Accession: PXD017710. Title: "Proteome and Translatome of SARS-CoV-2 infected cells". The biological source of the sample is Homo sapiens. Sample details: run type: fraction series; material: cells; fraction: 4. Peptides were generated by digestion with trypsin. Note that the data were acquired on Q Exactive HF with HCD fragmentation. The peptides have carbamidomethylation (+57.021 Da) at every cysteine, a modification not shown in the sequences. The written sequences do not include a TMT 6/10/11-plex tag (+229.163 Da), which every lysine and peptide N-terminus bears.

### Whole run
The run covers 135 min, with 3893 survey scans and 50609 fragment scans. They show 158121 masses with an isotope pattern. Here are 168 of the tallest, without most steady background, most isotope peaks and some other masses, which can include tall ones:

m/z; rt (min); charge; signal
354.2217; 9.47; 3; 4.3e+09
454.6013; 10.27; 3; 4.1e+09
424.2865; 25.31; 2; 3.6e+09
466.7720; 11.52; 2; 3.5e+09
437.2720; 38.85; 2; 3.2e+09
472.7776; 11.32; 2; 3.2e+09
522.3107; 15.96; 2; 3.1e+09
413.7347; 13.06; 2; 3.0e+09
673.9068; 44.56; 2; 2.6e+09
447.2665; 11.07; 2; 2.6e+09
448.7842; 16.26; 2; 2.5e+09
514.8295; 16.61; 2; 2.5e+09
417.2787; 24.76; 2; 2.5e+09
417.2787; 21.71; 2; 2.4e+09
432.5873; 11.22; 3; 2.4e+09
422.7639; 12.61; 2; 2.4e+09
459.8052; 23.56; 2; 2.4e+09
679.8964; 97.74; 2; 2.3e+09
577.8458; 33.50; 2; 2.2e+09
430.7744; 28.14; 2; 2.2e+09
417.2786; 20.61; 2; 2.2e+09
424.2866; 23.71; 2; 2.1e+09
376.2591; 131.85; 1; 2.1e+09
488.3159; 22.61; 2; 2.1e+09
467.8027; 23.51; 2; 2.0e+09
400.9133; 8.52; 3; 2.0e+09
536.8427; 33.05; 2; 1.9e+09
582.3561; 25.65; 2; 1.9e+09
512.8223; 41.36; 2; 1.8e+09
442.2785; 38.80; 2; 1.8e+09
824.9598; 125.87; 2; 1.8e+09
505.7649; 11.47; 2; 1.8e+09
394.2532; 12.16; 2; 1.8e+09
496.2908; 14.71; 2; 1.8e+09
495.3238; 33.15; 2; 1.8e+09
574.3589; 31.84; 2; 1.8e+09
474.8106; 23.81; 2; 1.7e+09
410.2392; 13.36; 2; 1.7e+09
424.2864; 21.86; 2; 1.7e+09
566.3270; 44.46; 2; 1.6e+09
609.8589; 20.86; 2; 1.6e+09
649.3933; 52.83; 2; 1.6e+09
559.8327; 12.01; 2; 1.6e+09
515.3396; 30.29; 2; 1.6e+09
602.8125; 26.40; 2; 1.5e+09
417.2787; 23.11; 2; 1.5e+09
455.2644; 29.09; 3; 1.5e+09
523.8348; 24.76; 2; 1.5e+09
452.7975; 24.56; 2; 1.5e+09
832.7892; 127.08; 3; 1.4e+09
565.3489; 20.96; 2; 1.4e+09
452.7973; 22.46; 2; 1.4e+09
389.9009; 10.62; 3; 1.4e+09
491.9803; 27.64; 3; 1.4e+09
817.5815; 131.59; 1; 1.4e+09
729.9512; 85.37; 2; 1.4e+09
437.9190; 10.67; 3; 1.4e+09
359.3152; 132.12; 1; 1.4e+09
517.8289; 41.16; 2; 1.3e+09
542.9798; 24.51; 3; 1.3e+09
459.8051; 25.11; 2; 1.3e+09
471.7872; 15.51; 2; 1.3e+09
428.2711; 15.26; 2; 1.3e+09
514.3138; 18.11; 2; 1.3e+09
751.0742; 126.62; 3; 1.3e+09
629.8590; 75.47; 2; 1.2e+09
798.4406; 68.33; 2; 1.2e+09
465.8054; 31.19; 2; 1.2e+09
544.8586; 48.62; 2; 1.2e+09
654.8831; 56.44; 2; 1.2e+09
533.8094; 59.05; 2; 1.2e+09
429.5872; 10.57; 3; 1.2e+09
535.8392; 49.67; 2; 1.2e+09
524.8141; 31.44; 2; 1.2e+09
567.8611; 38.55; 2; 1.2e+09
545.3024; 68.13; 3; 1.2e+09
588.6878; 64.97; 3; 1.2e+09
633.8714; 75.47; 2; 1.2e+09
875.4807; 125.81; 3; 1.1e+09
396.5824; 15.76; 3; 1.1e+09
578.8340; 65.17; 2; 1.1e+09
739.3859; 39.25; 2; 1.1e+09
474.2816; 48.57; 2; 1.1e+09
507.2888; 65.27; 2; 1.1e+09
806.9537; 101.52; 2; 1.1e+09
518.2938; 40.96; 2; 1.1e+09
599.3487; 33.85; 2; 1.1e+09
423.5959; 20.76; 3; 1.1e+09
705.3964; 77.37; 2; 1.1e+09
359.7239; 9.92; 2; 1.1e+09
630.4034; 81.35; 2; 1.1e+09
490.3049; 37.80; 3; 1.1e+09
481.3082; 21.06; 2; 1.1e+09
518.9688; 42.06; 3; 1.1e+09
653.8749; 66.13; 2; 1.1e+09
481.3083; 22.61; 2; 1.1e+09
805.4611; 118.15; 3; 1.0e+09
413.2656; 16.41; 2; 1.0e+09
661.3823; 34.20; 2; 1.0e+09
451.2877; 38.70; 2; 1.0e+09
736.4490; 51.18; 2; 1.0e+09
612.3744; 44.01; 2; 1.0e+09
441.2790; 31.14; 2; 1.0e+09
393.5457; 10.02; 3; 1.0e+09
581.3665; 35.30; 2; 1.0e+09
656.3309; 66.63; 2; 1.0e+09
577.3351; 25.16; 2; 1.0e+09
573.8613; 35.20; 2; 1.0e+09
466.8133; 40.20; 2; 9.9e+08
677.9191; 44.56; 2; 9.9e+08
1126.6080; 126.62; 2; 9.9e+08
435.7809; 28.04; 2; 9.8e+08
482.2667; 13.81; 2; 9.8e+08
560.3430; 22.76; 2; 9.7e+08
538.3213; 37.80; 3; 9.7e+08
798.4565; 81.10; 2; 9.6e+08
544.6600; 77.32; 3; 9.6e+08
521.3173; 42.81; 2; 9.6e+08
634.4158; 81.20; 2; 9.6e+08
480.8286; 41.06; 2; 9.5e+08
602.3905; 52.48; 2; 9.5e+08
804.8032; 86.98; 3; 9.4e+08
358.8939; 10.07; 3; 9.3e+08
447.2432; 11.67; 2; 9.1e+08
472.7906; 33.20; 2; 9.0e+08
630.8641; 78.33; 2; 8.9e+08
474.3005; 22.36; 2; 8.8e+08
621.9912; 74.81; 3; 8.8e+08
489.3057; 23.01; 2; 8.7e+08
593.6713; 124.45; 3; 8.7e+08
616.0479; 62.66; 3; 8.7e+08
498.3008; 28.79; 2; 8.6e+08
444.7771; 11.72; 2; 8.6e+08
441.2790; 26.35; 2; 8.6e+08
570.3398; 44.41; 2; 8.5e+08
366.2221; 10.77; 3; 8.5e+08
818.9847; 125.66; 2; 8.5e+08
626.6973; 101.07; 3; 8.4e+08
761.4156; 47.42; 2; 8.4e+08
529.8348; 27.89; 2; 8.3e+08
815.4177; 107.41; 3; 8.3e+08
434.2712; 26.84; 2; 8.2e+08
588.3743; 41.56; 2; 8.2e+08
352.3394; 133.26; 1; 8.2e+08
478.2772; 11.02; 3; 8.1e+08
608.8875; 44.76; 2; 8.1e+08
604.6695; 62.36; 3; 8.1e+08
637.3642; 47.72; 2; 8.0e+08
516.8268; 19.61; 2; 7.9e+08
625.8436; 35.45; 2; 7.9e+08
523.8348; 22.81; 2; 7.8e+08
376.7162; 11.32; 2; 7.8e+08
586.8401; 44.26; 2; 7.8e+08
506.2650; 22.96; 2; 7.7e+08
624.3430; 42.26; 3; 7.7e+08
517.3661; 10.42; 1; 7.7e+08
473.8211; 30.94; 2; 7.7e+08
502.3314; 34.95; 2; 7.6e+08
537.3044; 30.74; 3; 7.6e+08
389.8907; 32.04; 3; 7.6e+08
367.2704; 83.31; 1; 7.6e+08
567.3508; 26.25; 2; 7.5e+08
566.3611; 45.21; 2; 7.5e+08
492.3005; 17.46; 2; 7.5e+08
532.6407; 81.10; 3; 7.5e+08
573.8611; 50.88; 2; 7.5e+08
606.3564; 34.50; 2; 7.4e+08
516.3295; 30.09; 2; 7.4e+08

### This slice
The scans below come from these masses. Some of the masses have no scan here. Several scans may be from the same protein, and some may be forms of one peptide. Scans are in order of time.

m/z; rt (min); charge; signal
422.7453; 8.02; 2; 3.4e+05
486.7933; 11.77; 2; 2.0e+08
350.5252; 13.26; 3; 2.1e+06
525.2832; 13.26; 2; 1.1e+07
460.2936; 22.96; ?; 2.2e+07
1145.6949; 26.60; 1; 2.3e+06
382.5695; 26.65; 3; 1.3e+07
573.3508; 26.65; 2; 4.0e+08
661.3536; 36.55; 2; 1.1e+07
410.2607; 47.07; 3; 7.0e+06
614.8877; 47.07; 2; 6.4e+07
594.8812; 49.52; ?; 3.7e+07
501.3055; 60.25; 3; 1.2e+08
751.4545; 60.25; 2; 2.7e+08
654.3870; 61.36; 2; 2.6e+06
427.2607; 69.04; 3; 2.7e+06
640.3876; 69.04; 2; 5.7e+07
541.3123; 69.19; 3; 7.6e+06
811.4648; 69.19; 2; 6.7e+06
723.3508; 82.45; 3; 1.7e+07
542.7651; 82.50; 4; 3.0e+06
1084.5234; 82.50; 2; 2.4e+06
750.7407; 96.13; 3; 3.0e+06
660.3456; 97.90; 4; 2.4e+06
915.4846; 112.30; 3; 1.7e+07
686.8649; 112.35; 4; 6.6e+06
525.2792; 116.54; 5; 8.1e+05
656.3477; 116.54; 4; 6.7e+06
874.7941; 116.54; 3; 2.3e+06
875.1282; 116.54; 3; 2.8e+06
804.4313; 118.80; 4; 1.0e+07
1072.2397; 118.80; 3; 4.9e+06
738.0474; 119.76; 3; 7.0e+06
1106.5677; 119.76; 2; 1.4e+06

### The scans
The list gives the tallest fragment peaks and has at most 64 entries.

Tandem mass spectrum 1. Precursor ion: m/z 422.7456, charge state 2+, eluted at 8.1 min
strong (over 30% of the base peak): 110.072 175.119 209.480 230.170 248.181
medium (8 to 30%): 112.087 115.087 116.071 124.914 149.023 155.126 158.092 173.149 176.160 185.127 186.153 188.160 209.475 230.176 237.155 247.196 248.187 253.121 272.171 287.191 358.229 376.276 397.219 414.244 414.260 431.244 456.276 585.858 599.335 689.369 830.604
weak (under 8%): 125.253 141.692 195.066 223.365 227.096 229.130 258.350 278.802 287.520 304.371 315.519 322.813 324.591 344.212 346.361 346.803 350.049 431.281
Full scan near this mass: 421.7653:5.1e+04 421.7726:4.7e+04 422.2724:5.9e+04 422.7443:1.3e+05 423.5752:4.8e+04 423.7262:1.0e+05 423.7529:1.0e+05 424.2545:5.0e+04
Fragment matches: -
Shortlist: unassigned

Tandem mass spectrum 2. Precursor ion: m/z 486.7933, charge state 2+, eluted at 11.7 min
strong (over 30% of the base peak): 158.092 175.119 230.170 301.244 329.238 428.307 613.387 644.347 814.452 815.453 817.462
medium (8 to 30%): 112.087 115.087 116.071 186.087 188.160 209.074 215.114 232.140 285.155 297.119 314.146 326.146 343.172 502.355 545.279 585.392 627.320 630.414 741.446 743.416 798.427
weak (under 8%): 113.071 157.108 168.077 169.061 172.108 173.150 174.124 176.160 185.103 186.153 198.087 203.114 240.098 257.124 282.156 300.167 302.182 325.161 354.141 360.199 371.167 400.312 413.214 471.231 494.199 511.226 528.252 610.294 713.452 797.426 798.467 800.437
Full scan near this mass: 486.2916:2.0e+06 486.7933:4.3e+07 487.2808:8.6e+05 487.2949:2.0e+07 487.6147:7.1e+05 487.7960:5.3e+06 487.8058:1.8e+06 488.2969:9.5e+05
Fragment matches: 175.119 is y1 | 232.140 is y2 | 360.199 is y3 | 545.279 is y5 | 644.347 is y6 | 329.238 is b1 | 428.307 is b2 | 613.387 is b4 | 741.446 is b5 | 798.467 is b6 | 157.108 is y1-18 | 158.092 is y1-17 | 215.114 is y2-17 | 343.172 is y3-17 | 471.231 is y4-17 | 528.252 is y5-17 | 627.320 is y6-17 | 301.244 is a1 | 400.312 is a2 | 585.392 is a4 | 713.452 is a5 | 186.087 is int. GQ | 257.124 is int. QQ | 285.155 is int. VGQ | 314.146 is int. GQQ | 371.167 is int. GQQG | 413.214 is int. VGQQ | 112.087 is imm(R-17) | 230.170 is tag ion
Shortlist: {"VVGQQGR": "confident, 98%"}
Source protein: Tripeptidyl-peptidase 1 (TPP1, O14773)

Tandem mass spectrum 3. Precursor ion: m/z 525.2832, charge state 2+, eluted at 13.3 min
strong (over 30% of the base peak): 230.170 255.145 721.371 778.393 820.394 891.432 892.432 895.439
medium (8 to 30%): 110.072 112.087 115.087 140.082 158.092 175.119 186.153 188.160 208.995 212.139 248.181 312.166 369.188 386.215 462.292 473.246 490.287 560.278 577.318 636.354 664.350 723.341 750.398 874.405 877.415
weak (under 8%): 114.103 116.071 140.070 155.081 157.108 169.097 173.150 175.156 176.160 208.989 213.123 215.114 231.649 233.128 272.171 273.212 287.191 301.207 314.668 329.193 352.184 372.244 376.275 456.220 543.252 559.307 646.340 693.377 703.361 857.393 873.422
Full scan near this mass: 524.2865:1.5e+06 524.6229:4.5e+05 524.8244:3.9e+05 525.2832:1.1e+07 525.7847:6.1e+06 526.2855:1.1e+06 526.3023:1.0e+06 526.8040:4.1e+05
Fragment matches: 175.119 is y1 | 272.171 is y2 | 329.193 is y3 | 386.215 is y4 | 473.246 is y5 | 560.278 is y6 | 723.341 is y7 | 490.287 is b2 | 577.318 is b3 | 664.350 is b4 | 721.371 is b5 | 778.393 is b6 | 157.108 is y1-18 | 158.092 is y1-17 | 255.145 is y2-17 | 312.166 is y3-17 | 369.188 is y4-17 | 456.220 is y5-17 | 543.252 is y6-17 | 559.307 is b3-18 | 646.340 is b4-18 | 703.361 is b5-18 | 462.292 is a2 | 636.354 is a4 | 693.377 is a5 | 750.398 is a6 | 112.087 is imm(R-17) | 230.170 is tag ion
Shortlist: {"PYSSGGPR": "confident, 99%"}
Source protein: Glucose-6-phosphate isomerase (GPI, P06744)

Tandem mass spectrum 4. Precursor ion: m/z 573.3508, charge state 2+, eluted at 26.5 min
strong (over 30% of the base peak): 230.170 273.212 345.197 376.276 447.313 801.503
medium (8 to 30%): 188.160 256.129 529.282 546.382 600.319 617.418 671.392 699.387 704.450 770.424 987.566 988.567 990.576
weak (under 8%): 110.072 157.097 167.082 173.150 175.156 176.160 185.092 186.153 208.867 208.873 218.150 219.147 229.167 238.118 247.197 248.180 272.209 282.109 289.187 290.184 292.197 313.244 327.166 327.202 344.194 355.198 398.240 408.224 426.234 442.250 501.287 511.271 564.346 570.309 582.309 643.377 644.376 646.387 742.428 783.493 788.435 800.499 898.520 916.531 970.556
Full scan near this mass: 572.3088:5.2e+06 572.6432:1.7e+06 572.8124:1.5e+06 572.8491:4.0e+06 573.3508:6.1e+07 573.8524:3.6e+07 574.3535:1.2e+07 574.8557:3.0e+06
Fragment matches: 376.276 is y1 | 447.313 is y2 | 546.382 is y3 | 617.418 is y4 | 704.450 is y5 | 801.503 is y6 | 345.197 is b1 | 442.250 is b2 | 529.282 is b3 | 600.319 is b4 | 699.387 is b5 | 770.424 is b6 | 783.493 is y6-18 | 511.271 is b3-18 | 582.309 is b4-18 | 501.287 is a3 | 671.392 is a5 | 742.428 is a6 | 564.346 is p-18^2+ | 157.097 is int. PS-28 | 167.082 is int. PS-18 | 185.092 is int. PS | 238.118 is int. PSA-18 | 256.129 is int. PSA | 355.198 is int. PSAV | 426.234 is int. PSAVA | 230.170 is tag ion
Shortlist: {"DPSAVAK": "confident, 99%"}
Source protein: Glucose-6-phosphate isomerase (GPI, P06744)

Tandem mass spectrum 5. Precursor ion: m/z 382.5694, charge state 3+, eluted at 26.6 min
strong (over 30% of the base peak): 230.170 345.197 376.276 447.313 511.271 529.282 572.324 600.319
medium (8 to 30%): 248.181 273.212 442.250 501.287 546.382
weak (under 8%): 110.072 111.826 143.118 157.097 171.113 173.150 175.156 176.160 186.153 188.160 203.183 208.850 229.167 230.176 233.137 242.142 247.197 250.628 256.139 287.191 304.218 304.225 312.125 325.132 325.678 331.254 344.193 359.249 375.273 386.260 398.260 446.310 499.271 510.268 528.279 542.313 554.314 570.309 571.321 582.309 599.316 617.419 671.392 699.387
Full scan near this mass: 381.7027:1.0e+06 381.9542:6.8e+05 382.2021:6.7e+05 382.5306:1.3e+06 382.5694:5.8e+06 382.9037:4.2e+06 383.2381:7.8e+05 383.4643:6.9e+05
Same neutral mass as scan 4, in a different charge state and at about the same time. The peaks in common include that scan's b2, b3, b4, b5, y1, y2, y3 and y4.
Fragment matches: 376.276 is y1 | 447.313 is y2 | 546.382 is y3 | 617.419 is y4 | 345.197 is b1 | 442.250 is b2 | 529.282 is b3 | 600.319 is b4 | 699.387 is b5 | 359.249 is y1-17 | 511.271 is b3-18 | 582.309 is b4-18 | 501.287 is a3 | 572.324 is a4 | 671.392 is a5 | 143.118 is int. AV-28 | 171.113 is int. AV | 230.170 is tag ion
Shortlist: {"DPSAVAK": "confident, 99%"}
Source protein: Glucose-6-phosphate isomerase (GPI, P06744)

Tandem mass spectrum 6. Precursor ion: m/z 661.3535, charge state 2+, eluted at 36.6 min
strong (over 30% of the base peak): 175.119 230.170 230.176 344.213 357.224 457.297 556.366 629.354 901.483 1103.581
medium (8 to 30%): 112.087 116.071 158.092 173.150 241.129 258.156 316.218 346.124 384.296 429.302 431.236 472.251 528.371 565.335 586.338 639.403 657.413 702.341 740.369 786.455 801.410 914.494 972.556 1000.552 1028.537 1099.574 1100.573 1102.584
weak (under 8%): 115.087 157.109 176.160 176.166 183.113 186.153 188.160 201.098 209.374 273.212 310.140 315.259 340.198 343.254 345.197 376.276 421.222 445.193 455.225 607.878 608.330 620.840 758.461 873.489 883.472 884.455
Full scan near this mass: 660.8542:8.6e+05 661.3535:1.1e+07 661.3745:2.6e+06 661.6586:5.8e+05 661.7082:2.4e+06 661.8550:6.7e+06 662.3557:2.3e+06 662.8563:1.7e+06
Fragment matches: 175.119 is y1 | 421.222 is y3 | 344.213 is b1 | 457.297 is b2 | 556.366 is b3 | 657.413 is b4 | 786.455 is b5 | 901.483 is b6 | 1000.552 is b7 | 157.109 is y1-18 | 158.092 is y1-17 | 258.156 is y2-64 | 357.224 is y3-64 | 472.251 is y4-64 | 702.341 is y6-64 | 801.410 is y7-64 | 914.494 is y8-64 | 639.403 is b4-18 | 883.472 is b6-18 | 884.455 is b6-17 | 316.218 is a1 | 429.302 is a2 | 528.371 is a3 | 758.461 is a5 | 873.489 is a6 | 972.556 is a7 | 629.354 is p-64^2+ | 346.124 is int. TED | 445.193 is int. VTED | 112.087 is imm(R-17) | 230.170 is tag ion
Shortlist: {"NLVTEDVM[Oxidation]R": "confident, 99%"}
Source protein: Glucose-6-phosphate isomerase (GPI, P06744)

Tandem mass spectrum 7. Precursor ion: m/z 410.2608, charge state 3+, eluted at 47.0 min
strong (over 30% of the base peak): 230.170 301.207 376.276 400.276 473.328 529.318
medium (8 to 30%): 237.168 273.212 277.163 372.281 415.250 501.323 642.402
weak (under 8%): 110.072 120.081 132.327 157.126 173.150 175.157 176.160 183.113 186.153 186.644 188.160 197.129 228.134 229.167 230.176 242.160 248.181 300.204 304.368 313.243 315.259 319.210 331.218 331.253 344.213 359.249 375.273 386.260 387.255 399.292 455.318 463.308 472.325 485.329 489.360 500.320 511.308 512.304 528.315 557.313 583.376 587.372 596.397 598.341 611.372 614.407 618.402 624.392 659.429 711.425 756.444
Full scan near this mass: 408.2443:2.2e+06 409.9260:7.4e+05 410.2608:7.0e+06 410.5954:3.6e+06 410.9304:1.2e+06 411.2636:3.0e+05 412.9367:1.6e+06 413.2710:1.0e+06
Fragment matches: 376.276 is y1 | 473.328 is y2 | 237.168 is y2^2+ | 587.372 is y3 | 415.250 is y5^2+ | 301.207 is b1 | 400.276 is b2 | 529.318 is b3 | 642.402 is b4 | 756.444 is b5 | 359.249 is y1-17 | 455.318 is y2-18 | 511.308 is b3-18 | 624.392 is b4-18 | 273.212 is a1 | 372.281 is a2 | 501.323 is a3 | 614.407 is a4 | 228.134 is int. LN | 230.170 is tag ion
Shortlist: {"AVELNPK": "confident, 99%"}
Source protein: Mitochondrial import receptor subunit TOM70 (TOMM70, O94826)

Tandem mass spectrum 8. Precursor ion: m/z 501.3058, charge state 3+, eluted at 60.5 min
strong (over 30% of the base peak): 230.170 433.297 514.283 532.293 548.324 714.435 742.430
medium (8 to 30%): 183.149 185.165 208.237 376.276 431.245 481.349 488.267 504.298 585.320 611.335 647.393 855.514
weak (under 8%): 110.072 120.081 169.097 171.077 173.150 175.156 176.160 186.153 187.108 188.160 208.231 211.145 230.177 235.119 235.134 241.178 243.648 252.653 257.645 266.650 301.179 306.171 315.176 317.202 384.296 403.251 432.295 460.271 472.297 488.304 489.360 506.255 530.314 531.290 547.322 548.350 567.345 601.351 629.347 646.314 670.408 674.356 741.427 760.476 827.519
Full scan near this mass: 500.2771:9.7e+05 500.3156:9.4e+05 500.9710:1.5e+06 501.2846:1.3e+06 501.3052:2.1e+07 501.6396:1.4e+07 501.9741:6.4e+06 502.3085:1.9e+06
Fragment matches: 376.276 is y1 | 433.297 is y2 | 548.324 is y3 | 647.393 is y4 | 760.476 is y5 | 317.202 is b1 | 431.245 is b2 | 532.293 is b3 | 629.347 is b4 | 742.430 is b5 | 855.514 is b6 | 530.314 is y3-18 | 514.283 is b3-18 | 611.335 is b4-18 | 403.251 is a2 | 504.298 is a3 | 601.351 is a4 | 714.435 is a5 | 827.519 is a6 | 183.149 is int. PI-28 | 211.145 is int. PI | 230.170 is tag ion
Shortlist: {"SNTPILVDGK": "confident, 99%"}
Source protein: Glucose-6-phosphate isomerase (GPI, P06744)

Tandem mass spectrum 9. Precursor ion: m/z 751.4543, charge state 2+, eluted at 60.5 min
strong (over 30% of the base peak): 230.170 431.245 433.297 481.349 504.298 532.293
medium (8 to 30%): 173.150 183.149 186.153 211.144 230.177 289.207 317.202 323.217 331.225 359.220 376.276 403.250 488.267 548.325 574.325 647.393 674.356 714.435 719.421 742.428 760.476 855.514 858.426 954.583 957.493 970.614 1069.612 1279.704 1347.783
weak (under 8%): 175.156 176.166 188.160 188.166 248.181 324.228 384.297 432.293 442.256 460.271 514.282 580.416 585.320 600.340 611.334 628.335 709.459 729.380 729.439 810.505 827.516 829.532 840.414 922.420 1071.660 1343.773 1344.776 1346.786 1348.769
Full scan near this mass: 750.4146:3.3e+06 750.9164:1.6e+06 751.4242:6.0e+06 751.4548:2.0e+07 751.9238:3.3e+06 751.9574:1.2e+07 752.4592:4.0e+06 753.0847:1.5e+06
The same neutral mass as scan 8, in a different charge state and at about the same time. The peaks in common include scan 8's b3, b5, b6, y1, y2, y3, y4 and y5.
Fragment matches: 376.276 is y1 | 433.297 is y2 | 548.325 is y3 | 647.393 is y4 | 760.476 is y5 | 970.614 is y7 | 1071.660 is y8 | 317.202 is b1 | 431.245 is b2 | 532.293 is b3 | 742.428 is b5 | 855.514 is b6 | 954.583 is b7 | 1069.612 is b8 | 514.282 is b3-18 | 611.334 is b4-18 | 289.207 is a1 | 403.250 is a2 | 504.298 is a3 | 714.435 is a5 | 827.516 is a6 | 183.149 is int. PI-28 | 211.144 is int. PI | 324.228 is int. PIL | 230.170 is tag ion
Shortlist: {"SNTPILVDGK": "confident, 99%"}
Source protein: Glucose-6-phosphate isomerase (GPI, P06744)

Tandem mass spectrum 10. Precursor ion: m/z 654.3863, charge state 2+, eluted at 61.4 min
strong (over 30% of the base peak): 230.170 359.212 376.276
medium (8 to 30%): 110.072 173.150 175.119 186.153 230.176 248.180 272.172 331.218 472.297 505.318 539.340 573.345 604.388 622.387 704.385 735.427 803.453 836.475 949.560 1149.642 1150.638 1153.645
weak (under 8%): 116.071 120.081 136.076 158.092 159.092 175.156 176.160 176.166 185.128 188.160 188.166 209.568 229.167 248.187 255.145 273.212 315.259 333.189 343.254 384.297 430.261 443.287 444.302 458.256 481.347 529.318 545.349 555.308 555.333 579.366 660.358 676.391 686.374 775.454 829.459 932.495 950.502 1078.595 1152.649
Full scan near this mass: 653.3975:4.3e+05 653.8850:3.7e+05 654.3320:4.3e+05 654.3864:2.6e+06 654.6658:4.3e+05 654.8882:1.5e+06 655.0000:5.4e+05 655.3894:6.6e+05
Fragment matches: 376.276 is y1 | 505.318 is y2 | 604.388 is y3 | 735.427 is y4 | 836.475 is y5 | 949.560 is y6 | 359.212 is b1 | 472.297 is b2 | 573.345 is b3 | 704.385 is b4 | 803.453 is b5 | 932.495 is b6 | 555.333 is b3-18 | 686.374 is b4-18 | 331.218 is a1 | 444.302 is a2 | 545.349 is a3 | 676.391 is a4 | 775.454 is a5 | 230.170 is tag ion
Shortlist: {"ELTMVEK": "confident, 99%"}
Source protein: Rab proteins geranylgeranyltransferase component A 2 (CHML, P26374)

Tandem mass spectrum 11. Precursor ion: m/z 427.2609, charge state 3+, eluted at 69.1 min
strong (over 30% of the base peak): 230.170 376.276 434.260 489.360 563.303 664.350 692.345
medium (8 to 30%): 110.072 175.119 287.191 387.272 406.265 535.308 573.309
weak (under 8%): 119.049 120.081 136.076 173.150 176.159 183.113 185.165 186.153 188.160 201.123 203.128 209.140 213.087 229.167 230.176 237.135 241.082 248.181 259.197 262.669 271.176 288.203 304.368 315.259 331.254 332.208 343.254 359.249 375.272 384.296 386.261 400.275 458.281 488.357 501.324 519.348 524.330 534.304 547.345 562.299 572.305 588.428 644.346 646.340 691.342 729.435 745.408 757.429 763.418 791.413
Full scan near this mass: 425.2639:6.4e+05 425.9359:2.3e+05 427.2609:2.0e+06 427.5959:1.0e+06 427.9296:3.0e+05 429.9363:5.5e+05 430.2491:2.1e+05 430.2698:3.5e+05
Fragment matches: 376.276 is y1 | 489.360 is y2 | 588.428 is y3 | 287.191 is b1 | 434.260 is b2 | 563.303 is b3 | 692.345 is b4 | 791.413 is b5 | 359.249 is y1-17 | 259.197 is a1 | 406.265 is a2 | 535.308 is a3 | 664.350 is a4 | 763.418 is a5 | 120.081 is imm(F) | 230.170 is tag ion
Shortlist: {"GFEEVIK": "confident, 99%"}
Source protein: Mitochondrial import receptor subunit TOM70 (TOMM70, O94826)

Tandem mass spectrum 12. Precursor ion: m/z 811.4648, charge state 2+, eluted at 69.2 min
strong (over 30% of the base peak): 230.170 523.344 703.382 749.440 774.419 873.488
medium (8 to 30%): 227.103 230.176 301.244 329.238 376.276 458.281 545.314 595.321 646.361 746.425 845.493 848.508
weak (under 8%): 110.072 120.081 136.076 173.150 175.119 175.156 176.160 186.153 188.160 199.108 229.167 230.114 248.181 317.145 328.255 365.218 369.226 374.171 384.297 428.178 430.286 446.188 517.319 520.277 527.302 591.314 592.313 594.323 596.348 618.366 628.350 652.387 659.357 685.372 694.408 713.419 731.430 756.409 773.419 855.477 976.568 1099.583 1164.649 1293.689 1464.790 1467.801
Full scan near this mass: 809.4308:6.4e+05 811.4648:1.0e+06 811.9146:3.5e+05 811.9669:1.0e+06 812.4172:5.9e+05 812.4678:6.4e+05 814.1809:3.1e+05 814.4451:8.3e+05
Fragment matches: 376.276 is y1 | 523.344 is y2 | 652.387 is y3 | 749.440 is y4 | 848.508 is y5 | 976.568 is y7 | 1164.649 is y9 | 1293.689 is y10 | 329.238 is b1 | 458.281 is b2 | 545.314 is b3 | 646.361 is b4 | 703.382 is b5 | 774.419 is b6 | 873.488 is b7 | 1099.583 is b9 | 731.430 is y4-18 | 527.302 is b3-18 | 628.350 is b4-18 | 685.372 is b5-18 | 756.409 is b6-18 | 855.477 is b7-18 | 301.244 is a1 | 430.286 is a2 | 517.319 is a3 | 618.366 is a4 | 746.425 is a6 | 845.493 is a7 | 199.108 is int. PE-28 | 227.103 is int. PE | 230.114 is int. TGA | 317.145 is int. STGA | 374.171 is int. PEF | 120.081 is imm(F) | 230.170 is tag ion
Shortlist: {"VESTGAVPEFK": "confident, 99%"}
Source protein: Hydroxysteroid dehydrogenase-like protein 2 (HSDL2, Q6YN16)

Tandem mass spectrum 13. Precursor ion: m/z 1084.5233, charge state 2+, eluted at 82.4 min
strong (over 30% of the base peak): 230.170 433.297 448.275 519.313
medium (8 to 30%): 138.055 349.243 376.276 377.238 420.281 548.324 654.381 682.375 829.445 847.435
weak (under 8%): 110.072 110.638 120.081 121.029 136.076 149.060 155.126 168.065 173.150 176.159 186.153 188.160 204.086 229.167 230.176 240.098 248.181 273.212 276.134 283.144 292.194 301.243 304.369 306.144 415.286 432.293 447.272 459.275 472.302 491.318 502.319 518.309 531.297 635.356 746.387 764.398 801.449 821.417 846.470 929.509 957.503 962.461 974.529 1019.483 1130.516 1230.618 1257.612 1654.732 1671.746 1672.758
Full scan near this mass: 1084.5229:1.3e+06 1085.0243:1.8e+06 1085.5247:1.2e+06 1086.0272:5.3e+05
Fragment matches: 376.276 is y1 | 433.297 is y2 | 548.324 is y3 | 635.356 is y4 | 764.398 is y5 | 377.238 is b1 | 448.275 is b2 | 519.313 is b3 | 682.375 is b4 | 829.445 is b5 | 957.503 is b6 | 1257.612 is b9 | 415.286 is y2-18 | 531.297 is y3-17 | 746.387 is y5-18 | 847.435 is y6-64 | 962.461 is y7-64 | 1019.483 is y8-64 | 1671.746 is b13-64 | 349.243 is a1 | 420.281 is a2 | 491.318 is a3 | 654.381 is a4 | 801.449 is a5 | 929.509 is a6 | 276.134 is int. FQ | 306.144 is int. AAY | 120.081 is imm(F) | 136.076 is imm(Y) | 230.170 is tag ion | 1672.758 is b13-64 isotope
Shortlist: {"FAAYFQQGDM[Oxidation]ESN[Deamidated]GK": "confident, 99%"}
Source protein: Glucose-6-phosphate isomerase (GPI, P06744)

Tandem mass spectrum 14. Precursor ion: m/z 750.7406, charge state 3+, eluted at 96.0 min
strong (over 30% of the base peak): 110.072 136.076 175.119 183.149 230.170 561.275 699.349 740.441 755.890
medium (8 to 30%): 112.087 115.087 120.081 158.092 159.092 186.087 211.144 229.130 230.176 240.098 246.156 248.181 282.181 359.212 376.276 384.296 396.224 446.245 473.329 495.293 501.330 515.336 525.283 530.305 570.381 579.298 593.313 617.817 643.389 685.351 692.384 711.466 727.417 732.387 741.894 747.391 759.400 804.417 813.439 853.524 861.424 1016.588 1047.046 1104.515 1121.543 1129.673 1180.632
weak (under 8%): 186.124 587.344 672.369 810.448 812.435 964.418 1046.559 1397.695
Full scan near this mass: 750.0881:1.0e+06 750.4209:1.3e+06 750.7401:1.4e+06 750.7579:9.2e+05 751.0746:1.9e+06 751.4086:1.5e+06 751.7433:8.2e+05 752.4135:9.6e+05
Fragment matches: 175.119 is y1 | 246.156 is y2 | 530.305 is y5 | 643.389 is y6 | 740.441 is y7 | 853.524 is y8 | 1016.588 is y9 | 1129.673 is y10 | 359.212 is b1 | 446.245 is b2 | 593.313 is b3 | 1121.543 is b7 | 561.275 is b7^2+ | 617.817 is b8^2+ | 1397.695 is b9 | 699.349 is b9^2+ | 755.890 is b10^2+ | 804.417 is b11^2+ | 158.092 is y1-17 | 229.130 is y2-17 | 732.387 is b4-17 | 861.424 is b5-17 | 1104.515 is b7-17 | 183.149 is int. LP-28 | 186.087 is int. AN | 211.144 is int. LP | 282.181 is int. PIA | 396.224 is int. PIAN | 495.293 is int. PIANV | 112.087 is imm(R-17) | 120.081 is imm(F) | 136.076 is imm(Y) | 230.170 is tag ion
Shortlist: {"ESFREQDIYLPIANVAR": "confident, 99%"}
Source protein: Nuclear transcription factor Y subunit beta (NFYB, P25208)

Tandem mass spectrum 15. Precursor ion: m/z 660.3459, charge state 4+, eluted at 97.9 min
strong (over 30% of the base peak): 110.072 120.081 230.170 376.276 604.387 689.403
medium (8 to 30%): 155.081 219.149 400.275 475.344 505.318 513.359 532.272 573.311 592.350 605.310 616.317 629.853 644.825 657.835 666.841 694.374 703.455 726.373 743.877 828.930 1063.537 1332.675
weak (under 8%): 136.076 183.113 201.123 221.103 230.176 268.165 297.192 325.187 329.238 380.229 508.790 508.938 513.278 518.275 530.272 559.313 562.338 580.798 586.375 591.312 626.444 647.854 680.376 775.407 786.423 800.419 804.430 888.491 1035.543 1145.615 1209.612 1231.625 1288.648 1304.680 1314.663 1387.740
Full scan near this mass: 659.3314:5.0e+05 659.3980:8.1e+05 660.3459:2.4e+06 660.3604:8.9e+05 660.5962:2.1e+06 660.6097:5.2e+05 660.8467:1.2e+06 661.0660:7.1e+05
Fragment matches: 376.276 is y1 | 505.318 is y2 | 592.350 is y3 | 689.403 is y4 | 804.430 is y5 | 329.238 is b1 | 1209.612 is b8 | 605.310 is b8^2+ | 726.373 is b10^2+ | 530.272 is b11^3+ | 786.423 is y5-18 | 1063.537 is b7-17 | 532.272 is b7-17^2+ | 1145.615 is b8-64 | 1304.680 is b9-18 | 1387.740 is b10-64 | 110.072 is imm(H) | 120.081 is imm(F) | 230.170 is tag ion
Shortlist: {"VREFTM[Oxidation]AEIEHFVDPSEK": "confident, 99%"}
Source protein: Glycine--tRNA ligase (GARS1, P41250)

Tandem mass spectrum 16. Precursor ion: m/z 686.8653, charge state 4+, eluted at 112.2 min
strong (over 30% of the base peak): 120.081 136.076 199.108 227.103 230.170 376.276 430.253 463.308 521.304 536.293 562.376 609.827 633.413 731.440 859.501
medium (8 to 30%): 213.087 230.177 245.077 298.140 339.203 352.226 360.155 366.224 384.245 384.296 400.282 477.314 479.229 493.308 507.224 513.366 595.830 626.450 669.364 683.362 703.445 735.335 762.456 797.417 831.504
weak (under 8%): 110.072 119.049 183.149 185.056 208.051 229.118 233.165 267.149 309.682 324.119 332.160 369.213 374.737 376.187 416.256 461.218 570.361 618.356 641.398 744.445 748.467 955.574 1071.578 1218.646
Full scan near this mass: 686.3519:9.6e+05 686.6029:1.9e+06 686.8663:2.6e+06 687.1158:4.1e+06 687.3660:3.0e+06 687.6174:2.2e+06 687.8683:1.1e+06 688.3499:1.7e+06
Fragment matches: 376.276 is y1 | 463.308 is y2 | 562.376 is y3 | 633.413 is y4 | 762.456 is y5 | 384.245 is b2 | 521.304 is b3 | 618.356 is b4 | 309.682 is b4^2+ | 731.440 is b5 | 366.224 is b5^2+ | 859.501 is b6 | 430.253 is b6^2+ | 1071.578 is b8 | 536.293 is b8^2+ | 1218.646 is b9 | 609.827 is b9^2+ | 683.362 is b10^2+ | 797.417 is b12^2+ | 744.445 is y5-18 | 493.308 is a3 | 703.445 is a5 | 831.504 is a6 | 199.108 is int. PE-28 | 213.087 is int. PD | 227.103 is int. PE | 229.118 is int. LD | 245.077 is int. DE | 298.140 is int. PEA | 339.203 is int. PLQ | 360.155 is int. PDF | 376.187 is int. FLD | 507.224 is int. PDFF | 735.335 is int. PDFFLD | 110.072 is imm(H) | 120.081 is imm(F) | 136.076 is imm(Y) | 230.170 is tag ion
Shortlist: {"PGHPLQPDFFLDEYPEAVSK": "confident, 99%"}
Source protein: Hydroxysteroid dehydrogenase-like protein 2 (HSDL2, Q6YN16)

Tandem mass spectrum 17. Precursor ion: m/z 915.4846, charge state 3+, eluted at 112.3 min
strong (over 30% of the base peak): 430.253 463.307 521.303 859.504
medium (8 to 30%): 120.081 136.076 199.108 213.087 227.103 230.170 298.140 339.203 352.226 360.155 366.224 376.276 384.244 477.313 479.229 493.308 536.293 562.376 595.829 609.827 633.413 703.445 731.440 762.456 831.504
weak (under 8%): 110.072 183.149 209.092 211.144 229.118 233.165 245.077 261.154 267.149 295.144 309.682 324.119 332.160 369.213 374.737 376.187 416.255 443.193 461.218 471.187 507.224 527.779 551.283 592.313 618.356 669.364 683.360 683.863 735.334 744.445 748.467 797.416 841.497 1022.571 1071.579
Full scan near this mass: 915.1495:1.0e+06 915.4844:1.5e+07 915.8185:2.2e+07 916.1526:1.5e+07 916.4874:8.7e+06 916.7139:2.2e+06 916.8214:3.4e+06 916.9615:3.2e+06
Same neutral mass as scan 16, in a different charge state and at about the same time. Shared peaks include scan 16's b9^2+, b10^2+, b12^2+, y1, y2, y3, y4 and y5.
Fragment matches: 376.276 is y1 | 463.307 is y2 | 562.376 is y3 | 633.413 is y4 | 762.456 is y5 | 1022.571 is y7 | 384.244 is b2 | 521.303 is b3 | 261.154 is b3^2+ | 618.356 is b4 | 309.682 is b4^2+ | 731.440 is b5 | 366.224 is b5^2+ | 859.504 is b6 | 430.253 is b6^2+ | 1071.579 is b8 | 536.293 is b8^2+ | 609.827 is b9^2+ | 683.360 is b10^2+ | 797.416 is b12^2+ | 744.445 is y5-18 | 527.779 is b8-17^2+ | 493.308 is a3 | 703.445 is a5 | 831.504 is a6 | 183.149 is int. PL-28 | 199.108 is int. PE-28 | 209.092 is int. PE-18 | 211.144 is int. PL | 213.087 is int. PD | 227.103 is int. PE | 229.118 is int. LD | 245.077 is int. DE | 267.149 is int. FF-28 | 295.144 is int. FF | 298.140 is int. PEA | 339.203 is int. PLQ | 360.155 is int. PDF | 376.187 is int. FLD | 507.224 is int. PDFF | 551.283 is int. PLQPD | 735.334 is int. PDFFLD | 110.072 is imm(H) | 120.081 is imm(F) | 136.076 is imm(Y) | 230.170 is tag ion | 683.863 is b10^2+ isotope
Shortlist: {"PGHPLQPDFFLDEYPEAVSK": "confident, 99%"}
Source protein: Hydroxysteroid dehydrogenase-like protein 2 (HSDL2, Q6YN16)

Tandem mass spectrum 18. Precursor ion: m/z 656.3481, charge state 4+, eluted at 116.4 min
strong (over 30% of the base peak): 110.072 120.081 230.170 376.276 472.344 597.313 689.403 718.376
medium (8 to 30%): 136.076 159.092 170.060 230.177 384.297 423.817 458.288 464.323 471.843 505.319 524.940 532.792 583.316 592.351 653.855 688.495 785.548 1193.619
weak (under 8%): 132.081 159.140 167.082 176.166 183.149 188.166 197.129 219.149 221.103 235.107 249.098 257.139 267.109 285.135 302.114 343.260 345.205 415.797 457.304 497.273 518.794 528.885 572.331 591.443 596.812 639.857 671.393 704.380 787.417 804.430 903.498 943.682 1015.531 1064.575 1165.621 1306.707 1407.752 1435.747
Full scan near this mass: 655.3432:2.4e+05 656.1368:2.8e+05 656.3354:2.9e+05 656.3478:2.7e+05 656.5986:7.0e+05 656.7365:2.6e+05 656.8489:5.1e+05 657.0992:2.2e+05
Against scan 15, the neutral mass is about 15.99 Da lighter. Recurring here: scan 15's y1, y2, y3, y4 and y5. Shifted by that mass, divided by the ion's charge: that scan's b8 to 1193.619, b8^2+ to 597.313, b10^2+ to 718.376, b11^3+ to 524.940.
Fragment matches: 376.276 is y1 | 505.319 is y2 | 592.351 is y3 | 689.403 is y4 | 345.205 is y4^2+ | 804.430 is y5 | 903.498 is y6 | 497.273 is b6^2+ | 1064.575 is b7 | 532.792 is b7^2+ | 1193.619 is b8 | 597.313 is b8^2+ | 1306.707 is b9 | 653.855 is b9^2+ | 1435.747 is b10 | 718.376 is b10^2+ | 524.940 is b11^3+ | 671.393 is y4-18 | 1165.621 is a8 | 1407.752 is a10 | 249.098 is int. EH-18 | 257.139 is int. HF-28 | 267.109 is int. EH | 285.135 is int. HF | 110.072 is imm(H) | 120.081 is imm(F) | 230.170 is tag ion
Shortlist: {"VREFTMAEIEHFVDPSEK": "confident, 99%"}
Source protein: Glycine--tRNA ligase (GARS1, P41250)

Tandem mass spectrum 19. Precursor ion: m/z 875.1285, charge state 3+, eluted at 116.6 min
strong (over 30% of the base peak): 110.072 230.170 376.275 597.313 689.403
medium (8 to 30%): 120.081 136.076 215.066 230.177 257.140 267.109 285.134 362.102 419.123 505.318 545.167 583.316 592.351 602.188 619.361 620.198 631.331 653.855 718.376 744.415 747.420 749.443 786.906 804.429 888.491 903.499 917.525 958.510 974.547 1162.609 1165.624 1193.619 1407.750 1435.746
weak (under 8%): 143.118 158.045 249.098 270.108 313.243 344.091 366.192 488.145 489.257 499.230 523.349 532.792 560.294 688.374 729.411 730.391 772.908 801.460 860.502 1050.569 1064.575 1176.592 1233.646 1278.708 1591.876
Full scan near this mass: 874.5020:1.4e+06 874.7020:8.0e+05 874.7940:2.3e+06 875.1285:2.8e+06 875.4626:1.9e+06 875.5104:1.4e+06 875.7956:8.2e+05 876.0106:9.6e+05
Fragment matches: 376.275 is y1 | 505.318 is y2 | 592.351 is y3 | 689.403 is y4 | 804.429 is y5 | 903.499 is y6 | 1050.569 is y7 | 1064.575 is b7 | 532.792 is b7^2+ | 1193.619 is b8 | 597.313 is b8^2+ | 653.855 is b9^2+ | 1435.746 is b10 | 718.376 is b10^2+ | 786.906 is b11^2+ | 1176.592 is b8-17 | 1165.624 is a8 | 1407.750 is a10 | 249.098 is int. EH-18 | 257.140 is int. HF-28 | 267.109 is int. EH | 285.134 is int. HF | 499.230 is int. HFVD | 110.072 is imm(H) | 120.081 is imm(F) | 230.170 is tag ion
Shortlist: {"VREFTMAEIEHFVDPSEK with an M+1 precursor": "confident, 99%"}
Source protein: Glycine--tRNA ligase (GARS1, P41250)

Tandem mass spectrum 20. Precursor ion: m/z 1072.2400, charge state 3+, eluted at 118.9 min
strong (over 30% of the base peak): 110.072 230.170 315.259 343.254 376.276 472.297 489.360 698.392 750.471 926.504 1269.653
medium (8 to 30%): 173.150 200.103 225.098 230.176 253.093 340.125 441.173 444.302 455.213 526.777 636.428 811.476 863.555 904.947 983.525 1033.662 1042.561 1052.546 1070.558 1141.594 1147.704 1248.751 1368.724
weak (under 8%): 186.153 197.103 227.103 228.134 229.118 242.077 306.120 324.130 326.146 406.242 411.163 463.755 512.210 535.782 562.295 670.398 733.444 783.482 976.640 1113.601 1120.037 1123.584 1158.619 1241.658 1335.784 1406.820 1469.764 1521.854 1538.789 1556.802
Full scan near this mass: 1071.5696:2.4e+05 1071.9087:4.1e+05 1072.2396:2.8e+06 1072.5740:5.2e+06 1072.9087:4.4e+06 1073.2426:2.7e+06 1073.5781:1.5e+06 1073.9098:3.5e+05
Fragment matches: 376.276 is y1 | 489.360 is y2 | 636.428 is y3 | 750.471 is y4 | 863.555 is y5 | 976.640 is y6 | 1033.662 is y7 | 1147.704 is y8 | 1248.751 is y9 | 1335.784 is y10 | 1406.820 is y11 | 1521.854 is y12 | 343.254 is b1 | 472.297 is b2 | 698.392 is b4 | 811.476 is b5 | 926.504 is b6 | 983.525 is b7 | 1070.558 is b8 | 1141.594 is b9 | 1269.653 is b10 | 1368.724 is b11 | 1469.764 is b12 | 1556.802 is b13 | 904.947 is b15^2+ | 1120.037 is b20^2+ | 733.444 is y4-17 | 1052.546 is b8-18 | 1123.584 is b9-18 | 1538.789 is b13-18 | 315.259 is a1 | 444.302 is a2 | 670.398 is a4 | 783.482 is a5 | 1042.561 is a8 | 1113.601 is a9 | 1241.658 is a10 | 197.103 is int. SH-28 | 200.103 is int. AQ | 225.098 is int. SH | 227.103 is int. EP | 228.134 is int. QV | 229.118 is int. LD | 253.093 is int. HD | 324.130 is int. HDA | 326.146 is int. TSH | 340.125 is int. SHD | 411.163 is int. SHDA | 441.173 is int. TSHD | 455.213 is int. PELD | 110.072 is imm(H) | 230.170 is tag ion
Shortlist: {"IEPELDGSAQVTSHDASTNGLINFIK": "confident, 99%"}
Source protein: Glucose-6-phosphate isomerase (GPI, P06744)

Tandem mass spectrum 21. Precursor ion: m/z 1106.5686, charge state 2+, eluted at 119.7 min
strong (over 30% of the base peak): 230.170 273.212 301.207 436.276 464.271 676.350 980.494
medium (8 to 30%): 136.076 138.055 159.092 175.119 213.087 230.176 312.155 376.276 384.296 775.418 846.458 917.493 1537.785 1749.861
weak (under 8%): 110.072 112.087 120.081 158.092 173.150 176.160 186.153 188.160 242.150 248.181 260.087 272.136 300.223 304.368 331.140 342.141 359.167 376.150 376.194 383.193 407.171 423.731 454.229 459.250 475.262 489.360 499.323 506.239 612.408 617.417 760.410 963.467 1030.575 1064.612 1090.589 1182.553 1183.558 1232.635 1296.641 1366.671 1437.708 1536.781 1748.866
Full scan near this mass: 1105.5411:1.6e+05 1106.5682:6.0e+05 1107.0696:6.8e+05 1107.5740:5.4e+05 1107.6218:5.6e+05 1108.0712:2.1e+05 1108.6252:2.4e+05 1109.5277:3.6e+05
Fragment matches: 175.119 is y1 | 376.194 is y3 | 475.262 is y4 | 760.410 is y6 | 980.494 is y8 | 1182.553 is y10 | 1366.671 is y12 | 1437.708 is y13 | 1536.781 is y14 | 1748.866 is y16 | 301.207 is b1 | 464.271 is b2 | 676.350 is b4 | 775.418 is b5 | 846.458 is b6 | 917.493 is b7 | 1030.575 is b8 | 1232.635 is b10 | 158.092 is y1-17 | 272.136 is y2-17 | 359.167 is y3-17 | 963.467 is y8-17 | 273.212 is a1 | 436.276 is a2 | 213.087 is int. PD | 242.150 is int. VAA | 260.087 is int. SDG | 312.155 is int. PDV | 376.150 is int. YPD | 383.193 is int. PDVA | 407.171 is int. GYW | 454.229 is int. PDVAA | 506.239 is int. GYWV | 112.087 is imm(R-17) | 136.076 is imm(Y) | 159.092 is imm(W) | 230.170 is tag ion | 1537.785 is y14 isotope | 1749.861 is y16 isotope
Shortlist: {"AYPDVAALSDGYWVVSNR": "confident, 99%"}
Source protein: Tripeptidyl-peptidase 1 (TPP1, O14773)

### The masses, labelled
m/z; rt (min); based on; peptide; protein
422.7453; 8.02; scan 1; unknown; -
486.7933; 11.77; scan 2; VVGQQGR; TPP1
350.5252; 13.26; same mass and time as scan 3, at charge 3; PYSSGGPR; GPI
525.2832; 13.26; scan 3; PYSSGGPR; GPI
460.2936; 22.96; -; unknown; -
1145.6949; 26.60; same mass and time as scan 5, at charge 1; DPSAVAK; GPI
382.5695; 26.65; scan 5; DPSAVAK; GPI
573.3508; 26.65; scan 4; DPSAVAK; GPI
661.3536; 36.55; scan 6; NLVTEDVM[Oxidation]R; GPI
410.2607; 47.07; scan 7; AVELNPK; TOMM70
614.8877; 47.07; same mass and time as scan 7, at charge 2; AVELNPK; TOMM70
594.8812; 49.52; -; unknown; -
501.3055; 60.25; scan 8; SNTPILVDGK; GPI
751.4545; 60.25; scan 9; SNTPILVDGK; GPI
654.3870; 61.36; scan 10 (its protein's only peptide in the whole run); ELTMVEK; CHML (rests on one peptide)
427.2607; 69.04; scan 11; GFEEVIK; TOMM70
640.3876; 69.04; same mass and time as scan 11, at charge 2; GFEEVIK; TOMM70
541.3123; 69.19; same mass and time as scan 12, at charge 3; VESTGAVPEFK; HSDL2
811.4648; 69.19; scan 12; VESTGAVPEFK; HSDL2
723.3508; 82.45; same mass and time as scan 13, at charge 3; FAAYFQQGDM[Oxidation]ESN[Deamidated]GK; GPI
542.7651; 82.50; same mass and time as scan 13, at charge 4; FAAYFQQGDM[Oxidation]ESN[Deamidated]GK; GPI
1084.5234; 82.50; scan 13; FAAYFQQGDM[Oxidation]ESN[Deamidated]GK; GPI
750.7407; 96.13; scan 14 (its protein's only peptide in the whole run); ESFREQDIYLPIANVAR; NFYB (rests on one peptide)
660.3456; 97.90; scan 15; VREFTM[Oxidation]AEIEHFVDPSEK; GARS1
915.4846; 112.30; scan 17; PGHPLQPDFFLDEYPEAVSK; HSDL2
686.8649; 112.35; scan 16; PGHPLQPDFFLDEYPEAVSK; HSDL2
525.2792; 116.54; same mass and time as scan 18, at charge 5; VREFTMAEIEHFVDPSEK; GARS1
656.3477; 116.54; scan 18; VREFTMAEIEHFVDPSEK; GARS1
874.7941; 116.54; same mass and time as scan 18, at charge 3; VREFTMAEIEHFVDPSEK; GARS1
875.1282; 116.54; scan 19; VREFTMAEIEHFVDPSEK with an M+1 precursor; GARS1
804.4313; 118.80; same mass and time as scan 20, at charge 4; IEPELDGSAQVTSHDASTNGLINFIK; GPI
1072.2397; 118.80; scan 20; IEPELDGSAQVTSHDASTNGLINFIK; GPI
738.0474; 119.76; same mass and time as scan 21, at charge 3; AYPDVAALSDGYWVVSNR; TPP1
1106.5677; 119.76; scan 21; AYPDVAALSDGYWVVSNR; TPP1

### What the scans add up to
- Scans 2 and 21: 2 peptides of Tripeptidyl-peptidase 1 (TPP1, O14773). These scans cover residues 260-266 and 448-465 of its 563 residues.
- Scans 3, 4, 5, 6, 8, 9, 13 and 20: 6 peptides of Glucose-6-phosphate isomerase (GPI, P06744). These scans cover residues 58-66, 107-116, 173-180, 235-241, 348-362 and 525-550 of its 558 residues.
- Scans 7 and 11: 2 peptides of Mitochondrial import receptor subunit TOM70 (TOMM70, O94826). These scans cover residues 179-185 and 464-470 of its 608 residues.
- Scans 12, 16 and 17: 2 peptides of Hydroxysteroid dehydrogenase-like protein 2 (HSDL2, Q6YN16). These scans cover residues 264-283 and 285-295 of its 418 residues.